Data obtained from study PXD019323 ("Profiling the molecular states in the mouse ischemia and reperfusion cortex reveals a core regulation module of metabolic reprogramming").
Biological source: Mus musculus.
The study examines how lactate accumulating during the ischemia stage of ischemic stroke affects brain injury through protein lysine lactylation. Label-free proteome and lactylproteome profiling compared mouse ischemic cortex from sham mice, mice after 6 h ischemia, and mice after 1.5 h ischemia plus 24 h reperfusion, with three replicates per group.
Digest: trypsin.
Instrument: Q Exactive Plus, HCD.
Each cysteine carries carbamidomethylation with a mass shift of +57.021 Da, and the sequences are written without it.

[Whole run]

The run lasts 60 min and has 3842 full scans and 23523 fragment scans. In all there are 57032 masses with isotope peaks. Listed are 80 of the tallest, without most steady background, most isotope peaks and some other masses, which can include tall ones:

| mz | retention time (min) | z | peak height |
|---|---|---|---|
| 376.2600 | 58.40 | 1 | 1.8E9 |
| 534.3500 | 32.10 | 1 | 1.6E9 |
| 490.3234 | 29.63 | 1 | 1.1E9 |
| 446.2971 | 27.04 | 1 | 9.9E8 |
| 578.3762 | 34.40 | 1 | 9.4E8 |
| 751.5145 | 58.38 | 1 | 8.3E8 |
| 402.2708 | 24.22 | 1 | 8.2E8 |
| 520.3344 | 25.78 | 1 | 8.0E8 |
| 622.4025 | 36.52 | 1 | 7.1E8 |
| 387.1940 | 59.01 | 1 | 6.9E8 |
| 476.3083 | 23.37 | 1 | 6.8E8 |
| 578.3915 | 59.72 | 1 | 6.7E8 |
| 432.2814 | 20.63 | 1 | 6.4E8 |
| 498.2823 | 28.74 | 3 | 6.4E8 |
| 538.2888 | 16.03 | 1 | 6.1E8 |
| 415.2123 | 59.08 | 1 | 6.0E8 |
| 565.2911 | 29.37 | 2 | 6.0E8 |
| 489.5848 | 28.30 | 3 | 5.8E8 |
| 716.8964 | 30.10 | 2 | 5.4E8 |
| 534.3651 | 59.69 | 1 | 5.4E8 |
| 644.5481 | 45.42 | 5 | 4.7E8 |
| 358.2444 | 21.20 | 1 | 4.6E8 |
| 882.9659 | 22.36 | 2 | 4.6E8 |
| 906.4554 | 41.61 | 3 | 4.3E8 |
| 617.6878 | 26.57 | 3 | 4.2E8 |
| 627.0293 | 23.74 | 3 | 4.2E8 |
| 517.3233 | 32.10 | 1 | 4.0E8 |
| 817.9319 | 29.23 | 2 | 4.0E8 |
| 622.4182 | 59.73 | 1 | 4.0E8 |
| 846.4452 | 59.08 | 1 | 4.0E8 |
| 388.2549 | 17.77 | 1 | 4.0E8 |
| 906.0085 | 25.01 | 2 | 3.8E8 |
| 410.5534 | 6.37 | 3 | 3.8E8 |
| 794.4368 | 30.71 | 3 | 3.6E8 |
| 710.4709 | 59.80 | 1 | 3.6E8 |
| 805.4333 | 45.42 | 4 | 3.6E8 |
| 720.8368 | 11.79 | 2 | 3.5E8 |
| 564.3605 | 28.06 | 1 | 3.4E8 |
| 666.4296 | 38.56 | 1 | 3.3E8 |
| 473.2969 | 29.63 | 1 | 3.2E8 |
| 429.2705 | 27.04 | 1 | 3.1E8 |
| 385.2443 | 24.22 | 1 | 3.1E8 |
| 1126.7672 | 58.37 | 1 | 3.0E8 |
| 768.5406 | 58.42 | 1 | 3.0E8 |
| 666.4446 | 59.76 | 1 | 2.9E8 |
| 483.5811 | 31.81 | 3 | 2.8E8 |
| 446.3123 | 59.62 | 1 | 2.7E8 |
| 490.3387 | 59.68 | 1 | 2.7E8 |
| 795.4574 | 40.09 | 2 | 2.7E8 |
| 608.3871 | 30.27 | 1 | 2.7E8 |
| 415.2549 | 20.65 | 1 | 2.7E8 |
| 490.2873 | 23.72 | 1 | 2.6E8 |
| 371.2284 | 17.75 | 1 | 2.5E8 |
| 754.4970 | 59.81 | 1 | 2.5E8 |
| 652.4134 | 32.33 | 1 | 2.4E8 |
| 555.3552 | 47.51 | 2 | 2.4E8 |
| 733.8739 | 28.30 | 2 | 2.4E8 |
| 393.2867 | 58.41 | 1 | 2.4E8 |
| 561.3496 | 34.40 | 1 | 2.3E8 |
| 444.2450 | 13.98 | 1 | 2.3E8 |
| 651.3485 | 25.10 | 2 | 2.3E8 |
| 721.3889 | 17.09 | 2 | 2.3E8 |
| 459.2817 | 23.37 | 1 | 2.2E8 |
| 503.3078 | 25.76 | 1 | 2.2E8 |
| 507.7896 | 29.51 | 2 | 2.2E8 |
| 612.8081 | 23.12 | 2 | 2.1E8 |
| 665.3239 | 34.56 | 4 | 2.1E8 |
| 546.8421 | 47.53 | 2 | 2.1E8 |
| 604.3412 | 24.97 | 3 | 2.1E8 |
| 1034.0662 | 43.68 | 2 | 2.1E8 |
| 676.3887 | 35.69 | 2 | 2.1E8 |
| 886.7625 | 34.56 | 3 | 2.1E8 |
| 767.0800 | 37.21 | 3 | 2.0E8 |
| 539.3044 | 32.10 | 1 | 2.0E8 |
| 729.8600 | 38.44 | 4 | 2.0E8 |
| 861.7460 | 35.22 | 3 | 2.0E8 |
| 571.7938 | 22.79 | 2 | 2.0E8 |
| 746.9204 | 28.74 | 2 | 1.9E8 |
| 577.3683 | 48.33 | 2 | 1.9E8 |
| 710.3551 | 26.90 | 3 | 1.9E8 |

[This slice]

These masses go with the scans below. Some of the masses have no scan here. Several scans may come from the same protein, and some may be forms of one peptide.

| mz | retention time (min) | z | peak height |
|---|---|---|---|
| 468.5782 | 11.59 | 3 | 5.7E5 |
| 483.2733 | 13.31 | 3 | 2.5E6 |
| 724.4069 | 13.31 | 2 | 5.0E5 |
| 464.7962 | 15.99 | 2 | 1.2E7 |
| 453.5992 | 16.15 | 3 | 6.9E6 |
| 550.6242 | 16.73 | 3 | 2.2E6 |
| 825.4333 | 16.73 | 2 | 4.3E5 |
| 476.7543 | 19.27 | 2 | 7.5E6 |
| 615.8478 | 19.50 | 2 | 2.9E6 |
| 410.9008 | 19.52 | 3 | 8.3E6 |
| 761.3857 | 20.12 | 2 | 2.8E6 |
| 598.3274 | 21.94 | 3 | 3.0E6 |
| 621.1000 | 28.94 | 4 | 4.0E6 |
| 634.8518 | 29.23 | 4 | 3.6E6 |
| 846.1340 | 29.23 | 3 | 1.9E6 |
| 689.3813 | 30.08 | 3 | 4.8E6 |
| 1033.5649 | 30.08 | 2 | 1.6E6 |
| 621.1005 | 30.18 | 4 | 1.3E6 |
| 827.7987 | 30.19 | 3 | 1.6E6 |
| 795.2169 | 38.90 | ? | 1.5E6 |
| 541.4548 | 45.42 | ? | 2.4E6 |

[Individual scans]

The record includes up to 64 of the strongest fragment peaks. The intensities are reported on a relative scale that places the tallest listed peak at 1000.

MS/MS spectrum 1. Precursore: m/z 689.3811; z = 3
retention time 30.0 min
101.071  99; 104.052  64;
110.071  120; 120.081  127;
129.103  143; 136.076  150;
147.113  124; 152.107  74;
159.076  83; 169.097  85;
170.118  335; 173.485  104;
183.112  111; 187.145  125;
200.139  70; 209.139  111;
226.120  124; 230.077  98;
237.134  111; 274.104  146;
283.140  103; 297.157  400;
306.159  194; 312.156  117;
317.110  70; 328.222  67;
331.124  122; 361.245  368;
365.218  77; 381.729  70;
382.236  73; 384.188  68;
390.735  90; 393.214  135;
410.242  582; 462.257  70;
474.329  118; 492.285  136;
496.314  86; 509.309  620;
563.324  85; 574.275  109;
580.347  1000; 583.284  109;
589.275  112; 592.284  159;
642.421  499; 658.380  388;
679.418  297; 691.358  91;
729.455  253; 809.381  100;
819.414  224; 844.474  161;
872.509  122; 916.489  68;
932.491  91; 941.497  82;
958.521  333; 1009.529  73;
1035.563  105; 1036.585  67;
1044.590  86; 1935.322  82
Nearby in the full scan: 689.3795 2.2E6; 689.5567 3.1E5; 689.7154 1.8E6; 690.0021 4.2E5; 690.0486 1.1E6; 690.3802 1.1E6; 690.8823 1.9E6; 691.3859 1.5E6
Proposed peptide: HVPGGGSVQIVYK(hib)PVDLSK
Assignment confidence: 90%
Protein: Microtubule-associated protein tau (Mapt, P10637)
What each peak is: Q immonium 101.071, H immonium 110.071, y1-H2O+ 129.103, Y immonium 136.076, y1+ 147.113, a2+ 209.139, b2+ 237.134, y4+ 462.257, b7-H2O+ 574.275, b7+ 592.284, y6+ 658.380, b8+ 691.358, b9+ 819.414, y7+ 872.509, b10+ 932.491, y8+ 1035.563

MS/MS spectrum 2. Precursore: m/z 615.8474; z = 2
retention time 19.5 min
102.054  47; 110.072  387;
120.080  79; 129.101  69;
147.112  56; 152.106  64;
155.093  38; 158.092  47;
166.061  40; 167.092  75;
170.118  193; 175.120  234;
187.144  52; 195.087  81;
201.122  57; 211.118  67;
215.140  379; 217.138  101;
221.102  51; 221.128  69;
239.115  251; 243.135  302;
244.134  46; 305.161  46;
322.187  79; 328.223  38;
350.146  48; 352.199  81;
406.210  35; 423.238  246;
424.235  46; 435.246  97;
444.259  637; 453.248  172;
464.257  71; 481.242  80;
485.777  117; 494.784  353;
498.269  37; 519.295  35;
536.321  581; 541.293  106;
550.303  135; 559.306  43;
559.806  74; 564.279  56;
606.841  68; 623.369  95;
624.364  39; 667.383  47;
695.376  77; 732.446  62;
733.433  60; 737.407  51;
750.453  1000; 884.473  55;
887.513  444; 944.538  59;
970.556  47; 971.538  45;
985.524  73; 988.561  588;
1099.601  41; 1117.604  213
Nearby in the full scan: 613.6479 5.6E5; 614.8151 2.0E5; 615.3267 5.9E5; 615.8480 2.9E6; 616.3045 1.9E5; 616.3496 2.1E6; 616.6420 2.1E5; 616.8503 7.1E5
Proposed peptide: IETHK(hib)LTFR
Assignment confidence: 90%
Protein: Microtubule-associated protein tau (Mapt, P10637)
What each peak is: E immonium 102.054, H immonium 110.072, F immonium 120.080, y1-NH3+ 158.092, y1+ 175.120, int(TH-CO) 211.118, a2+ 215.140, int(TH-H2O) 221.102, int(TH) 239.115, b2+ 243.135, y2-NH3+ 305.161, y2+ 322.187, int(K(hib)L) 328.223, int(HK(hib)) 352.199, y3-NH3+ 406.210, y3+ 423.238, y6++ 444.259, a4+ 453.248, b4+ 481.242, y7-H2O++ 485.777, y7++ 494.784, y4-NH3+ 519.295, y4+ 536.321, y8-H2O++ 550.303, y8++ 559.306, parent-H2O++ 606.841, a5+ 667.383, b5+ 695.376, y5-H2O+ 732.446, y5-NH3+ 733.433, y5+ 750.453, y6+ 887.513, y7-H2O+ 970.556, y7-NH3+ 971.538, y7+ 988.561, y8-H2O+ 1099.601, y8+ 1117.604

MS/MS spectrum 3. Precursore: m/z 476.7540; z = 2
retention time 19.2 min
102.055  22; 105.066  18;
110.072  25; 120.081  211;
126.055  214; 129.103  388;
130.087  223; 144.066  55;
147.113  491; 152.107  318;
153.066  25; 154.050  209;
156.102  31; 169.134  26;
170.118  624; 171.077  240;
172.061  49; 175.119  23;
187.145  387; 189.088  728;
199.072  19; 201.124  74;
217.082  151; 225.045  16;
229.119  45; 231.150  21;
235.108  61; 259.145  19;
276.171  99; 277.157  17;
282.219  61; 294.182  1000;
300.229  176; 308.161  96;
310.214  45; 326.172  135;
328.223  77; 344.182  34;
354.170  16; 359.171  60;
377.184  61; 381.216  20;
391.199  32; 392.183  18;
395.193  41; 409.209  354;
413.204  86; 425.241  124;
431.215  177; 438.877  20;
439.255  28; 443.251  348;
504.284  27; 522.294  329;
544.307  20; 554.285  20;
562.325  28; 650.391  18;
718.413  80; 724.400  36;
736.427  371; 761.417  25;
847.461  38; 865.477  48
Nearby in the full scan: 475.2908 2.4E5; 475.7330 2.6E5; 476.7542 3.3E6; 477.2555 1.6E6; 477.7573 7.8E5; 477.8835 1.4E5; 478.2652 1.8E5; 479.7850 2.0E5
Proposed peptide: SEK(hib)LDFK
Assignment confidence: 90%
Protein: Microtubule-associated protein tau (Mapt, P10637)
What each peak is: E immonium 102.055, F immonium 120.081, y1-H2O+ 129.103, y1-NH3+ 130.087, y1+ 147.113, a2+ 189.088, b2-H2O+ 199.072, int(LD-CO) 201.124, b2+ 217.082, int(LD) 229.119, y2-H2O+ 276.171, y2-NH3+ 277.157, y2+ 294.182, int(K(hib)L-CO) 300.229, int(EK(hib)-H2O) 326.172, int(K(hib)L) 328.223, int(EK(hib)) 344.182, y3-H2O+ 391.199, y3-NH3+ 392.183, y3+ 409.209, b3-H2O+ 413.204, b3+ 431.215, int(K(hib)LD) 443.251, y4-H2O+ 504.284, y4+ 522.294, y5-H2O+ 718.413, y5+ 736.427, y6-H2O+ 847.461, y6+ 865.477

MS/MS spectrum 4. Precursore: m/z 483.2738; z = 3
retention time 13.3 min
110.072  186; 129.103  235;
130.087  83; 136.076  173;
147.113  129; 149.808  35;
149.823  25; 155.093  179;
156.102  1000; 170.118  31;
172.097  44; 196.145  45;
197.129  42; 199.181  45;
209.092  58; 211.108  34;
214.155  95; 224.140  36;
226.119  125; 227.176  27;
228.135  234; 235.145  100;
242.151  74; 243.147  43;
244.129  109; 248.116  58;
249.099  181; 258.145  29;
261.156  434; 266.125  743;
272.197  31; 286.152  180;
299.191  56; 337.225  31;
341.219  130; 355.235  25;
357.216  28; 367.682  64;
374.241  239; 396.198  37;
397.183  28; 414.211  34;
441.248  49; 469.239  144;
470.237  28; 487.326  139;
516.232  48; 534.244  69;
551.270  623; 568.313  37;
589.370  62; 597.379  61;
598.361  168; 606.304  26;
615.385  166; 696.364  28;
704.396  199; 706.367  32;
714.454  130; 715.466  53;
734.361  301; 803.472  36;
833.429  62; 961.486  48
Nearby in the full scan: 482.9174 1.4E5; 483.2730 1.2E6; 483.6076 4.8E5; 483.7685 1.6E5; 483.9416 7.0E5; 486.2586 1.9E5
Proposed peptide: HQPGGGK(lac)VQIINK
Assignment confidence: 90%
Protein: Microtubule-associated protein tau (Mapt, P10637)
What each peak is: H immonium 110.072, y1-H2O+ 129.103, y1-NH3+ 130.087, y1+ 147.113, int(II-CO) 199.181, int(QI-CO) 214.155, int(QP) 226.119, int(II) 227.176, int(VQ) 228.135, int(QI) 242.151, y2-H2O+ 243.147, y2-NH3+ 244.129, b2-H2O+ 248.116, b2-NH3+ 249.099, int(GK(lac)) 258.145, y2+ 261.156, b2+ 266.125, int(VQI) 341.219, int(QII) 355.235, y3-NH3+ 357.216, b7++ 367.682, y3+ 374.241, int(PGGGK(lac)) 469.239, y4+ 487.326, b6-H2O+ 516.232, b6+ 534.244, int(PGGGK(lac)V) 568.313, y5-NH3+ 598.361, y5+ 615.385, a7+ 706.367, y6+ 714.454, b7+ 734.361, b8+ 833.429, b9+ 961.486

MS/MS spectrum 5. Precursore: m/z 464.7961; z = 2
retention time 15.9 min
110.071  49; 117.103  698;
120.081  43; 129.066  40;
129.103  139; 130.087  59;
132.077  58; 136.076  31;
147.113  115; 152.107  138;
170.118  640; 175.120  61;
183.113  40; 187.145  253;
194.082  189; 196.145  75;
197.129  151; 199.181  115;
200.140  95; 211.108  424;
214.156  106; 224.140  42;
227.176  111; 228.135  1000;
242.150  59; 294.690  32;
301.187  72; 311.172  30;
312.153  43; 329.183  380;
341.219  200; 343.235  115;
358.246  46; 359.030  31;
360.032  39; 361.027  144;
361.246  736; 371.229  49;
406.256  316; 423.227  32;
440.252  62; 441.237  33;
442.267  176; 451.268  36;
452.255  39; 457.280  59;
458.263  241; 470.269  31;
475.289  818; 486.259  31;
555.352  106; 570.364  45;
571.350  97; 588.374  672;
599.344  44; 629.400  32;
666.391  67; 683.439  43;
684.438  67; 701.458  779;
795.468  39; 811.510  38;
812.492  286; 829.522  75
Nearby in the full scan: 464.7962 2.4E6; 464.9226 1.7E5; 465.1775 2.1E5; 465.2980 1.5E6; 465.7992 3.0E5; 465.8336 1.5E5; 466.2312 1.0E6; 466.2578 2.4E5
Proposed peptide: VQIINK(hib)K
Assignment confidence: 90%
Protein: Microtubule-associated protein tau (Mapt, P10637)
What each peak is: y1-H2O+ 129.103, y1-NH3+ 130.087, y1+ 147.113, int(II-CO) 199.181, a2+ 200.140, b2-NH3+ 211.108, int(QI-CO) 214.156, int(II) 227.176, b2+ 228.135, int(QI) 242.150, y4++ 294.690, int(NK(hib)-CO) 301.187, int(NK(hib)) 329.183, b3+ 341.219, y2-H2O+ 343.235, y2+ 361.246, int(INK(hib)) 442.267, y3-H2O+ 457.280, y3-NH3+ 458.263, y3+ 475.289, int(IINK(hib)) 555.352, y4-H2O+ 570.364, y4-NH3+ 571.350, y4+ 588.374, y5-NH3+ 684.438, y5+ 701.458, y6-NH3+ 812.492, y6+ 829.522

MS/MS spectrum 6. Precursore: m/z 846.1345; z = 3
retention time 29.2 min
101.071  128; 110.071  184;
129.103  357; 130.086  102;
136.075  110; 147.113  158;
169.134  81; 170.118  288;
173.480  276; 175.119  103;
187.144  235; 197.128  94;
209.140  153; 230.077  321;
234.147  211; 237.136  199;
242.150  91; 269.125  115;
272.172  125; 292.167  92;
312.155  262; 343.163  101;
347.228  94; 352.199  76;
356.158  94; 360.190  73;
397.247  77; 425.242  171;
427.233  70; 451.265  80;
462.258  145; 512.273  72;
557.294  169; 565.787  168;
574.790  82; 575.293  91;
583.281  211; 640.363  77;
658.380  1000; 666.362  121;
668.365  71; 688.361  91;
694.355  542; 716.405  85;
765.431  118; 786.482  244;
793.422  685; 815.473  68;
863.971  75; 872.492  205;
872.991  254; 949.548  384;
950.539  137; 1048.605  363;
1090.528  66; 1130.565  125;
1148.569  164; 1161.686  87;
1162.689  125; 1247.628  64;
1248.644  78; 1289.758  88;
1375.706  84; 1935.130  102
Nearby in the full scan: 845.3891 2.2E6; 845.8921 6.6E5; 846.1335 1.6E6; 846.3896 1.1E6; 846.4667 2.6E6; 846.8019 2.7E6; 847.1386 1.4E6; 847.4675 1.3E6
Compared with scan 1, this peptide measures about 470.26 Da heavier. The peaks in common include scan 1's y1+, y4+ and y6+.
Proposed peptide: DNIK(hib)HVPGGGSVQIVYKPVDLSK
Assignment confidence: 90%
Protein: Microtubule-associated protein tau (Mapt, P10637)
What each peak is: Q immonium 101.071, H immonium 110.071, y1-H2O+ 129.103, y1-NH3+ 130.086, Y immonium 136.075, y1+ 147.113, int(VP-CO) 169.134, int(VP) 197.128, int(HV-CO) 209.140, b2+ 230.077, y2+ 234.147, int(HV) 237.136, int(QI) 242.150, int(PGGG) 269.125, int(YK) 292.167, int(PVD) 312.155, b3+ 343.163, y3+ 347.228, int(K(hib)H) 352.199, int(PGGGS) 356.158, int(PVDL) 425.242, int(K(hib)HV) 451.265, y4+ 462.258, int(PVDLS) 512.273, b4+ 557.294, b11-H2O++ 565.787, b11++ 574.790, b11++ 13C 575.293, y6-H2O+ 640.363, y6+ 658.380, a5+ 666.362, b13++ 688.361, b5+ 694.355, a6+ 765.431, y7+ 786.482, b6+ 793.422, y17-NH3++ 863.971, y17++ 872.492, y17++ 13C 872.991, y8+ 949.548, y9+ 1048.605, b11-H2O+ 1130.565, b11+ 1148.569, y10+ 1161.686, y10+ 13C 1162.689, b12+ 1247.628, y11+ 1289.758, b13+ 1375.706

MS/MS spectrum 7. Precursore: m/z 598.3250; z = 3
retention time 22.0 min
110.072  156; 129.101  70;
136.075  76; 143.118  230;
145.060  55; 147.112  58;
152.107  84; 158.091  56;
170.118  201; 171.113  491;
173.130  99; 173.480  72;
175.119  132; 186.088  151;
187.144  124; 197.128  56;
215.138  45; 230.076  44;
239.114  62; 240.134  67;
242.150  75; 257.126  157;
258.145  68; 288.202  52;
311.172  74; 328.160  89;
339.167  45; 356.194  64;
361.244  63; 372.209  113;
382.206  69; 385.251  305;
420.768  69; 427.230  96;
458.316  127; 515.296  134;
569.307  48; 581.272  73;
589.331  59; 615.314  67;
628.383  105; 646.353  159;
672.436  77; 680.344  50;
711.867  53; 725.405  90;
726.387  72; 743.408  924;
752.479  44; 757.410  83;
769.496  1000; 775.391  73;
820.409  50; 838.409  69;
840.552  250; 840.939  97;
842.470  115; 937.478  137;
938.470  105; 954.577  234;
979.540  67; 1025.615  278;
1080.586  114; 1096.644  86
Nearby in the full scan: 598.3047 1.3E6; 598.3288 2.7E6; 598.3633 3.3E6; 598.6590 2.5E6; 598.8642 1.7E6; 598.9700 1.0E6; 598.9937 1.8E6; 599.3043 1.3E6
Proposed peptide: IGSLDNITHVPGGGNK(hib)K
Assignment confidence: 90%
Protein: Microtubule-associated protein tau (Mapt, P10637)
What each peak is: H immonium 110.072, y1-H2O+ 129.101, a2+ 143.118, y1+ 147.112, b2+ 171.113, b3-H2O+ 240.134, b3+ 258.145, int(VPGG) 311.172, y2+ 361.244, y7++ 372.209, y5+ 589.331, y6+ 646.353, y13++ 711.867, y7-NH3+ 726.387, y7+ 743.408, y8+ 842.470, y9+ 979.540, y10+ 1080.586

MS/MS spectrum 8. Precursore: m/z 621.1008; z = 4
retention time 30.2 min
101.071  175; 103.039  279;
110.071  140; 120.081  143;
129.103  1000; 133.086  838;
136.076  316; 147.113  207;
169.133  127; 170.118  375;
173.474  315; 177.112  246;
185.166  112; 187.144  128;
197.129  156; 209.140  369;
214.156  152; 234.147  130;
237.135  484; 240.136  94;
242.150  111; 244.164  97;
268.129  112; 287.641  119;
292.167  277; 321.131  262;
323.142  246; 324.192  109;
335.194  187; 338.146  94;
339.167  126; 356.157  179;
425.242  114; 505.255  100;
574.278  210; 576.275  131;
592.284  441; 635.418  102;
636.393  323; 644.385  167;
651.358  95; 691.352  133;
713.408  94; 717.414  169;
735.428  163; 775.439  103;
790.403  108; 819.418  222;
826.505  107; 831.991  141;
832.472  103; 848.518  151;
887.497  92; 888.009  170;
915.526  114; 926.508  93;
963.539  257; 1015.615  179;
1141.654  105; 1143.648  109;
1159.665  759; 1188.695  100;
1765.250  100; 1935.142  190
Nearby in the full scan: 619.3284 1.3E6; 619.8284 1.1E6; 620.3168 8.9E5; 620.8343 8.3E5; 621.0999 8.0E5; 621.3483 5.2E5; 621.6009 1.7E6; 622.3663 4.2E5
Relative to scan 1, this peptide measures about 415.25 Da heavier. Recurring here: that scan's b2+, b7+, b8+, b9+ and y1+.
Proposed peptide: HVPGGGSVQIVYKPVDLSK(hib)VTSK
Assignment confidence: 85%
Protein: Microtubule-associated protein tau (Mapt, P10637)
What each peak is: Q immonium 101.071, H immonium 110.071, y1-H2O+ 129.103, Y immonium 136.076, y1+ 147.113, a2+ 209.140, y2+ 234.147, b2+ 237.135, b7-H2O++ 287.641, y3+ 335.194, int(PGGGS) 356.157, int(PVDL) 425.242, b6+ 505.255, b7-H2O+ 574.278, b7+ 592.284, y11++ 644.385, b8+ 691.352, y6-H2O+ 717.414, y6+ 735.428, y13++ 775.439, b9+ 819.418, y14++ 831.991, y7+ 848.518, y15-NH3++ 887.497, y8+ 963.539, y10-H2O+ 1141.654, y10+ 1159.665

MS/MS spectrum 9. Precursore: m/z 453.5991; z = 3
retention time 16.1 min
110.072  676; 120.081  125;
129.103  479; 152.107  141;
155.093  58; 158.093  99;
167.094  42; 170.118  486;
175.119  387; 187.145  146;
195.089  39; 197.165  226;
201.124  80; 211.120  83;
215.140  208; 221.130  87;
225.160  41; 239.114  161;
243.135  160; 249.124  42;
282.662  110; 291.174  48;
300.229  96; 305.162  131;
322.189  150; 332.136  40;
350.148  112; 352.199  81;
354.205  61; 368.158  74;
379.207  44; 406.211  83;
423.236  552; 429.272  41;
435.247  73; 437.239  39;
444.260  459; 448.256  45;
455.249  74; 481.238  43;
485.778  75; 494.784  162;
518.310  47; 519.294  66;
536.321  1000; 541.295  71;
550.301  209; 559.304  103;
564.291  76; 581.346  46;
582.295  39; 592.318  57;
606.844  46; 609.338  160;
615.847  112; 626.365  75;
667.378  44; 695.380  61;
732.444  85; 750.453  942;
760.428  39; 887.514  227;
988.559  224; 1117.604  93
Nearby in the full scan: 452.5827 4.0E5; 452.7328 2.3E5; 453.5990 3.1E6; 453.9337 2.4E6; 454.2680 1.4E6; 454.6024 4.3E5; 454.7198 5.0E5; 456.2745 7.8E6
Compared with scan 2, the neutral mass is about 128.10 Da heavier. Recurring here: scan 2's y4+, y5+, y6+, y6++, y7+, y7++, y8+ and y8++. Moved by the same mass: scan 2's b4+ to 609.338 (b5+ here).
Proposed peptide: KIETHK(hib)LTFR
Assignment confidence: 90%
Protein: Microtubule-associated protein tau (Mapt, P10637)
What each peak is: H immonium 110.072, F immonium 120.081, y1-NH3+ 158.093, y1+ 175.119, int(LT-CO) 187.145, int(TH-CO) 211.120, int(LT) 215.140, int(TF-CO) 221.130, b2-NH3+ 225.160, int(TH) 239.114, int(IE) 243.135, int(TF) 249.124, y2-NH3+ 305.162, y2+ 322.189, int(ETH-H2O) 350.148, int(HK(hib)) 352.199, b3-NH3+ 354.205, int(ETH) 368.158, y3-NH3+ 406.211, y3+ 423.236, int(K(hib)LT) 429.272, y6++ 444.260, b4-NH3+ 455.249, y7-H2O++ 485.778, y7++ 494.784, y4-H2O+ 518.310, y4+ 536.321, y8-H2O++ 550.301, y8++ 559.304, a5+ 581.346, y9-H2O++ 606.844, b5+ 609.338, y9++ 615.847, y5-H2O+ 732.444, y5+ 750.453, y6+ 887.514, y7+ 988.559, y8+ 1117.604

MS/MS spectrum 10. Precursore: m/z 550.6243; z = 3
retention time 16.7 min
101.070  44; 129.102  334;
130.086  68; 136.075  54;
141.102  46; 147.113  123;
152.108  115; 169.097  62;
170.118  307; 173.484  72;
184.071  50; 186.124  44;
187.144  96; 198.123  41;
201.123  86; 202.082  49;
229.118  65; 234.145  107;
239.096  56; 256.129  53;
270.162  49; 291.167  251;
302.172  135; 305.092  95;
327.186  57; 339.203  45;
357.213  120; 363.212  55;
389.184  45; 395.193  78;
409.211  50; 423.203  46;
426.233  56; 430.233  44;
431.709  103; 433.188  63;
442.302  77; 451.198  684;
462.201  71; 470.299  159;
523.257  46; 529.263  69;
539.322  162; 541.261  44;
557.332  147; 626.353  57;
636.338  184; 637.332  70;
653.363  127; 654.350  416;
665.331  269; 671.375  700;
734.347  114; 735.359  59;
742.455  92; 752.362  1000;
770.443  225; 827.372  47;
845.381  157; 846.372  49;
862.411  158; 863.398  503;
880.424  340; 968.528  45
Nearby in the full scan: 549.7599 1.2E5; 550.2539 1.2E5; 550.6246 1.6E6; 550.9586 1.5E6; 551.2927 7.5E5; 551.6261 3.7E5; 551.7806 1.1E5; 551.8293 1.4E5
Proposed peptide: KLDLSNVQSK(hib)CGSK
Assignment confidence: 90%
Protein: Microtubule-associated protein tau (Mapt, P10637)
What each peak is: Q immonium 101.070, y1-H2O+ 129.102, y1-NH3+ 130.086, y1+ 147.113, int(SN-H2O) 184.071, int(LS) 201.123, int(SN) 202.082, int(LD) 229.118, y2+ 234.145, b5-H2O++ 270.162, y3+ 291.167, int(SK(hib)) 302.172, int(CGS) 305.092, b6-H2O++ 327.186, b3-H2O+ 339.203, b3+ 357.213, int(QSK(hib)) 430.233, y7-H2O++ 431.709, y4-H2O+ 433.188, a4+ 442.302, y4+ 451.198, int(SK(hib)C) 462.201, b4+ 470.299, b5-H2O+ 539.322, b5+ 557.332, b6-H2O+ 653.363, b6-NH3+ 654.350, y5+ 665.331, b6+ 671.375, y6-H2O+ 734.347, y6+ 752.362, b7+ 770.443, y7-H2O+ 862.411, y7-NH3+ 863.398, y7+ 880.424

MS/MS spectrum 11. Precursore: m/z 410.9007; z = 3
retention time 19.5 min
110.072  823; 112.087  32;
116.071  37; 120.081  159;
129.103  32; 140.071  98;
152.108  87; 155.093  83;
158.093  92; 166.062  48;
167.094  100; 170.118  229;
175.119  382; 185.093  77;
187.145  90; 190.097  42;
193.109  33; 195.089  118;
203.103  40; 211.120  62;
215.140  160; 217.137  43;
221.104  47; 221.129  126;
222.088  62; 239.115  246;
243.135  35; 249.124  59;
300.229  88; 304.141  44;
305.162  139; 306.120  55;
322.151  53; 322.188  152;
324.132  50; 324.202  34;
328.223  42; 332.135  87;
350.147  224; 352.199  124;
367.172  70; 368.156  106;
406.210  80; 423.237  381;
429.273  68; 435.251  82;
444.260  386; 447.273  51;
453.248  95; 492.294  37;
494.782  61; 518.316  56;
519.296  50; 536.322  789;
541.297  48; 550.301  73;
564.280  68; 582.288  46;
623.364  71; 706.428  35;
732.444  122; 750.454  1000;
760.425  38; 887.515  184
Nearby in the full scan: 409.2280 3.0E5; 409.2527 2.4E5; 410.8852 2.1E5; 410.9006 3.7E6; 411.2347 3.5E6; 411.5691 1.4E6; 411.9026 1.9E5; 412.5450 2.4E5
The same neutral mass as scan 2, in a different charge state and at about the same time. The peaks in common include scan 2's y1+, y2+, y3+, y4+, y5+, y6+, y6++ and y7++.
Proposed peptide: IETHK(hib)LTFR
Assignment confidence: 90%
Protein: Microtubule-associated protein tau (Mapt, P10637)
What each peak is: H immonium 110.072, R-NH3 immonium 112.087, F immonium 120.081, y1-NH3+ 158.093, y1+ 175.119, int(TH-CO) 211.120, a2+ 215.140, int(TH-H2O) 221.104, int(TF-CO) 221.129, int(TH) 239.115, b2+ 243.135, int(TF) 249.124, int(K(hib)L-CO) 300.229, y2-NH3+ 305.162, y2+ 322.188, int(HK(hib)-CO) 324.202, int(K(hib)L) 328.223, int(ETH-H2O) 350.147, int(HK(hib)) 352.199, int(ETH) 368.156, y3-NH3+ 406.210, y3+ 423.237, int(K(hib)LT) 429.273, y6-H2O++ 435.251, y6++ 444.260, int(THK(hib)) 453.248, y7++ 494.782, y4-H2O+ 518.316, y4-NH3+ 519.296, y4+ 536.322, y8-H2O++ 550.301, int(ETHK(hib)) 582.288, y5-H2O+ 732.444, y5+ 750.454, y6+ 887.515

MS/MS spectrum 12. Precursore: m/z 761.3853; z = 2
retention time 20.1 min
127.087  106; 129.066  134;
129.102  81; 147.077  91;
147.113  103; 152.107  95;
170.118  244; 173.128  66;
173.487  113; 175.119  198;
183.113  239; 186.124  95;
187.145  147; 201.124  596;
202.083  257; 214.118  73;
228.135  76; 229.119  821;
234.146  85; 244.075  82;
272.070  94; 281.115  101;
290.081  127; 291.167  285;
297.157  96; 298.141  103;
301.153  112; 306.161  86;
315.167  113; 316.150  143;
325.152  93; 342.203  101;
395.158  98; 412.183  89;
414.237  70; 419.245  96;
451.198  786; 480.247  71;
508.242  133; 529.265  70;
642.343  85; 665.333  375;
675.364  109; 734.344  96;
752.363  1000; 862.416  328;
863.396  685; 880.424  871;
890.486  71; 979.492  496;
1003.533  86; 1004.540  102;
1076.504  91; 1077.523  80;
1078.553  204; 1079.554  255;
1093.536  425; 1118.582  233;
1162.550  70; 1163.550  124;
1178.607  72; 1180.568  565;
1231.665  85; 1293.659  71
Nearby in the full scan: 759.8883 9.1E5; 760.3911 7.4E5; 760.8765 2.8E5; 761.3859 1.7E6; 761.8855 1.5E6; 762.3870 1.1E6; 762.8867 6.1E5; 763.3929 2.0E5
Against scan 10, the neutral mass is about 128.10 Da lighter. Recurring here: that scan's y1+, y2+, y3+, y4+, y5+, y6+ and y7+. Moved by the same mass: scan 10's b3+ to 229.119 (b2+ here), b4+ to 342.203 (b3+ here), b7+ to 642.343 (b6+ here).
Proposed peptide: LDLSNVQSK(hib)CGSK
Assignment confidence: 90%
Protein: Microtubule-associated protein tau (Mapt, P10637)
What each peak is: y1-H2O+ 129.102, y1+ 147.113, int(NV-CO) 186.124, a2+ 201.124, int(SN) 202.083, int(NV) 214.118, int(VQ) 228.135, b2+ 229.119, y2+ 234.146, y3+ 291.167, int(LSN-H2O) 297.157, int(DLS-H2O) 298.141, int(SNV) 301.153, int(LSN) 315.167, int(DLS) 316.150, b3+ 342.203, int(LSNV) 414.237, y4+ 451.198, b6+ 642.343, y5+ 665.333, y6+ 752.363, y7-H2O+ 862.416, y7-NH3+ 863.396, y7+ 880.424, y8+ 979.492, y9-NH3+ 1076.504, y9+ 1093.536, y10-H2O+ 1162.550, y10-NH3+ 1163.550, y10+ 1180.568, y11+ 1293.659

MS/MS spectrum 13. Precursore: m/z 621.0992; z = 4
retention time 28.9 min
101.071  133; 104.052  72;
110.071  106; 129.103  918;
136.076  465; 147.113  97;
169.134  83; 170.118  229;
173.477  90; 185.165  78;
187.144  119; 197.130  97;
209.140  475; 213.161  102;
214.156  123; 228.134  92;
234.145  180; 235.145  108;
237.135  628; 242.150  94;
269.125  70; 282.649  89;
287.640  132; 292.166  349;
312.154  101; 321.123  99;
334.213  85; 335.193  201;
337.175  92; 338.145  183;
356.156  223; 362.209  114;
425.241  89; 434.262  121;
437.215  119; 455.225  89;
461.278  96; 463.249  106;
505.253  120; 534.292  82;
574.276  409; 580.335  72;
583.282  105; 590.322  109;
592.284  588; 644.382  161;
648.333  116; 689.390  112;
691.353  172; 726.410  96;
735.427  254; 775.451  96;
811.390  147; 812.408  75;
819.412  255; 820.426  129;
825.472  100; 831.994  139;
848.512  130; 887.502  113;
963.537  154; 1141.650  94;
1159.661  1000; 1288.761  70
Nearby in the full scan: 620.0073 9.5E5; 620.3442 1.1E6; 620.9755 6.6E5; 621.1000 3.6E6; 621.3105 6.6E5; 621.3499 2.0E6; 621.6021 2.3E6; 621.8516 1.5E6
Same precursor as scan 8. Shared peaks include that scan's y3+, y6+, y7+, y8+, y10+, y11++, y13++ and y14++.
Proposed peptide: HVPGGGSVQIVYKPVDLSK(hib)VTSK
Assignment confidence: 85%
Protein: Microtubule-associated protein tau (Mapt, P10637)
What each peak is: Q immonium 101.071, H immonium 110.071, y1-H2O+ 129.103, Y immonium 136.076, y1+ 147.113, int(VP-CO) 169.134, int(IV-CO) 185.165, int(VP) 197.130, a2+ 209.140, int(IV) 213.161, int(QI-CO) 214.156, int(VQ) 228.134, y2+ 234.145, b2+ 237.135, int(QI) 242.150, int(PGGG) 269.125, b7-H2O++ 287.640, int(YK) 292.166, int(PVD) 312.154, y3+ 335.193, b8-H2O++ 337.175, int(PGGGS) 356.156, int(PVDL) 425.241, y4+ 434.262, int(PGGGSV) 455.225, b6+ 505.253, b7-H2O+ 574.276, y10++ 580.335, b7+ 592.284, y11++ 644.382, b8+ 691.353, int(PVDLSK(hib)) 726.410, y6+ 735.427, y13++ 775.451, b9+ 819.412, y14++ 831.994, y7+ 848.512, y15-NH3++ 887.502, y8+ 963.537, y10-H2O+ 1141.650, y10+ 1159.661

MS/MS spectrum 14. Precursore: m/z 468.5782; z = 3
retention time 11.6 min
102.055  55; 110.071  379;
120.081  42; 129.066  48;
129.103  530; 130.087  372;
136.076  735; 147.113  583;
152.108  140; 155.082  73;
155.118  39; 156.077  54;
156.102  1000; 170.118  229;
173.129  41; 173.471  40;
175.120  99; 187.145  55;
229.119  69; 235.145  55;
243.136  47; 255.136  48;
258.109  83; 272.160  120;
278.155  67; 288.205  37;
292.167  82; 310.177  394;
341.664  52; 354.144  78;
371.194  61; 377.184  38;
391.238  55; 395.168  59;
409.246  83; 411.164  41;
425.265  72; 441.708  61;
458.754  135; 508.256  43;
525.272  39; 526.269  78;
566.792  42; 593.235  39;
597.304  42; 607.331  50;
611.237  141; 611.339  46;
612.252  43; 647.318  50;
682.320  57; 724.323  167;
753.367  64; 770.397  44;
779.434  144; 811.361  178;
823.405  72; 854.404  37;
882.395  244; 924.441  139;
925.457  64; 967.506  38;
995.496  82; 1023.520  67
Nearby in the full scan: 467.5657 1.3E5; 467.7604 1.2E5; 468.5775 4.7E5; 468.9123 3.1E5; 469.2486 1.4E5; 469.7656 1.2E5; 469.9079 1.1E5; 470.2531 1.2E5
Proposed peptide: AK(lac)TDHGAEIVYK
Assignment confidence: 85%
Protein: Microtubule-associated protein tau (Mapt, P10637)
What each peak is: E immonium 102.055, H immonium 110.071, int(GA) 129.066, y1-H2O+ 129.103, y1-NH3+ 130.087, Y immonium 136.076, y1+ 147.113, int(EI) 243.136, b2-NH3+ 255.136, int(GAE) 258.109, b2+ 272.160, y2-H2O+ 292.167, y2+ 310.177, b6++ 341.664, int(TDH) 354.144, int(GAEI) 371.194, b7++ 377.184, y3-H2O+ 391.238, int(HGAE) 395.168, y3+ 409.246, int(TDHG) 411.164, b8++ 441.708, y8++ 458.754, y10++ 566.792, b6+ 682.320, b7+ 753.367, y7+ 779.434, a8+ 854.404, b8+ 882.395, b9+ 995.496

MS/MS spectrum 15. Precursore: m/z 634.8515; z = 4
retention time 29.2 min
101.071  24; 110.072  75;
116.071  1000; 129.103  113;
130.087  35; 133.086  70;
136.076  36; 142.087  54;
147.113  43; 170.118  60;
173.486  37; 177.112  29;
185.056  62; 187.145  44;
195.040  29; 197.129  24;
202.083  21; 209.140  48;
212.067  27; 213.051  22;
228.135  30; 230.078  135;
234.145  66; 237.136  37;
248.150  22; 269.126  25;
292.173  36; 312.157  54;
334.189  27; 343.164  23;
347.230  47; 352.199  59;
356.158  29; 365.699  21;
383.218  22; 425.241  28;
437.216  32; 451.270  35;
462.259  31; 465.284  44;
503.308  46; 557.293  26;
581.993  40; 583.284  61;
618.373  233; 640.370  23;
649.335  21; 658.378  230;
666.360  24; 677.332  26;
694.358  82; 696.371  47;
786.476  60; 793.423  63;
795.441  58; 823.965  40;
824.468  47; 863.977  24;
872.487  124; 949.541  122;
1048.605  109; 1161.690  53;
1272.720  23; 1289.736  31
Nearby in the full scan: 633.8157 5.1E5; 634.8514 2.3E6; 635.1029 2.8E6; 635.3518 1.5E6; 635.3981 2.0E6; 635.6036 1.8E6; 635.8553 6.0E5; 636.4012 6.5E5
Same neutral mass as scan 6, in a different charge state and at about the same time. The peaks in common include scan 6's y3+, y4+, y6+, y7+, y8+, y9+, y10+ and y17++.
Proposed peptide: DNIK(hib)HVPGGGSVQIVYKPVDLSK
Assignment confidence: 90%
Protein: Microtubule-associated protein tau (Mapt, P10637)
What each peak is: Q immonium 101.071, H immonium 110.072, y1-H2O+ 129.103, y1-NH3+ 130.087, Y immonium 136.076, y1+ 147.113, a2+ 202.083, b2-H2O+ 212.067, b2-NH3+ 213.051, b2+ 230.078, y2+ 234.145, int(PGGG) 269.126, int(PVD) 312.157, int(HVP) 334.189, b3+ 343.164, y3+ 347.230, int(PGGGS) 356.158, int(PVDL) 425.241, int(K(hib)HV) 451.270, y4+ 462.259, int(IK(hib)H) 465.284, b4+ 557.293, y17+++ 581.993, y6-H2O+ 640.370, y6+ 658.378, a5+ 666.360, b5-NH3+ 677.332, b5+ 694.358, y7+ 786.476, b6+ 793.423, y16++ 823.965, y16++ 13C 824.468, y17-NH3++ 863.977, y17++ 872.487, y8+ 949.541, y9+ 1048.605, y10+ 1161.690, y11-NH3+ 1272.720

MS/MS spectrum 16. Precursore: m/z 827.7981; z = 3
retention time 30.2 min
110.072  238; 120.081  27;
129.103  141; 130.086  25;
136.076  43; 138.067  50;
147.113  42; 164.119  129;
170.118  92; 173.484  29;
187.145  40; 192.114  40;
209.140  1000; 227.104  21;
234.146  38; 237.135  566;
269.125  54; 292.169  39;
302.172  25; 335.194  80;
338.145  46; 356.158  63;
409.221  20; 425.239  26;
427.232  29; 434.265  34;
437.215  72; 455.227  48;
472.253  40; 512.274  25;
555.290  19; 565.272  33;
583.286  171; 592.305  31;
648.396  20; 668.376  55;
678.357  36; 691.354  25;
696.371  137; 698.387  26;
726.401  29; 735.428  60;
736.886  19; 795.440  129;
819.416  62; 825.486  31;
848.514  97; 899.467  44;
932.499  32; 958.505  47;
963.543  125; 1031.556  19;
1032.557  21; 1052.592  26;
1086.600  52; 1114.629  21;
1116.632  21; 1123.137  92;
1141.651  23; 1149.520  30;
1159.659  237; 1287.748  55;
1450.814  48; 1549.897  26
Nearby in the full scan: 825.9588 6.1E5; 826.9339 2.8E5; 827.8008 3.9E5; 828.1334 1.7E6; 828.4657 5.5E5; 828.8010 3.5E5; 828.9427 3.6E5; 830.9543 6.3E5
Same neutral mass as scan 8, at another charge and at about the same time. Shared peaks include scan 8's b9+, y1+, y2+, y3+, y6+, y7+, y8+ and y10+.
Proposed peptide: HVPGGGSVQIVYKPVDLSK(hib)VTSK
Assignment confidence: 90%
Protein: Microtubule-associated protein tau (Mapt, P10637)
What each peak is: H immonium 110.072, y1-H2O+ 129.103, y1-NH3+ 130.086, Y immonium 136.076, y1+ 147.113, a2+ 209.140, y2+ 234.146, b2+ 237.135, int(PGGG) 269.125, int(YK) 292.169, int(SK(hib)) 302.172, y3+ 335.194, int(PGGGS) 356.158, int(PVDL) 425.239, y4+ 434.265, int(PGGGSV) 455.227, int(PVDLS) 512.274, y5+ 648.396, b8+ 691.354, int(PVDLSK(hib)) 726.401, y6+ 735.428, b9+ 819.416, y7+ 848.514, b10+ 932.499, y8+ 963.543, b11+ 1031.556, b11+ 13C 1032.557, y21-NH3++ 1114.629, y21++ 1123.137, y10-H2O+ 1141.651, y10+ 1159.659, y11+ 1287.748, y12+ 1450.814, y13+ 1549.897

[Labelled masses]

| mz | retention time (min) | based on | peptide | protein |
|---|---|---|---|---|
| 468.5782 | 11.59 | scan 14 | AK(lac)TDHGAEIVYK | Mapt |
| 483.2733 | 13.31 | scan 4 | HQPGGGK(lac)VQIINK | Mapt |
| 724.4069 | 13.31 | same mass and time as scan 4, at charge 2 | HQPGGGK(lac)VQIINK | Mapt |
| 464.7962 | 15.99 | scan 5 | VQIINK(hib)K | Mapt |
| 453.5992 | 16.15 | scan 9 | KIETHK(hib)LTFR | Mapt |
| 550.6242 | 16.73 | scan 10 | KLDLSNVQSK(hib)CGSK | Mapt |
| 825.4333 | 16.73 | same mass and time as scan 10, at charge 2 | KLDLSNVQSK(hib)CGSK | Mapt |
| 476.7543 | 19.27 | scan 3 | SEK(hib)LDFK | Mapt |
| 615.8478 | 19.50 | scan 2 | IETHK(hib)LTFR | Mapt |
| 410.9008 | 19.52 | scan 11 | IETHK(hib)LTFR | Mapt |
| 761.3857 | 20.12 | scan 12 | LDLSNVQSK(hib)CGSK | Mapt |
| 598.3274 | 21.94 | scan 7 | IGSLDNITHVPGGGNK(hib)K | Mapt |
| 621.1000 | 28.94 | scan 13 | HVPGGGSVQIVYKPVDLSK(hib)VTSK | Mapt |
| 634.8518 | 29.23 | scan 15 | DNIK(hib)HVPGGGSVQIVYKPVDLSK | Mapt |
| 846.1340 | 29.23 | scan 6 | DNIK(hib)HVPGGGSVQIVYKPVDLSK | Mapt |
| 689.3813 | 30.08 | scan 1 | HVPGGGSVQIVYK(hib)PVDLSK | Mapt |
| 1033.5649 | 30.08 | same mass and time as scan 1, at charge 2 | HVPGGGSVQIVYK(hib)PVDLSK | Mapt |
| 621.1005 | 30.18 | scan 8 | HVPGGGSVQIVYKPVDLSK(hib)VTSK | Mapt |
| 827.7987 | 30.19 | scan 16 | HVPGGGSVQIVYKPVDLSK(hib)VTSK | Mapt |
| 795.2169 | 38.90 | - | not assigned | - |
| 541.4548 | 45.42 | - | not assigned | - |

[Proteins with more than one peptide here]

- Scans 1, 2, 3, 4, 5, 6, 7, 8, 9, 10, 11, 12, 13, 14, 15 and 16: 12 peptides of Microtubule-associated protein tau (Mapt, P10637). These scans cover residues 560-613, 633-639, 646-671 and 676-687 of its 733 residues.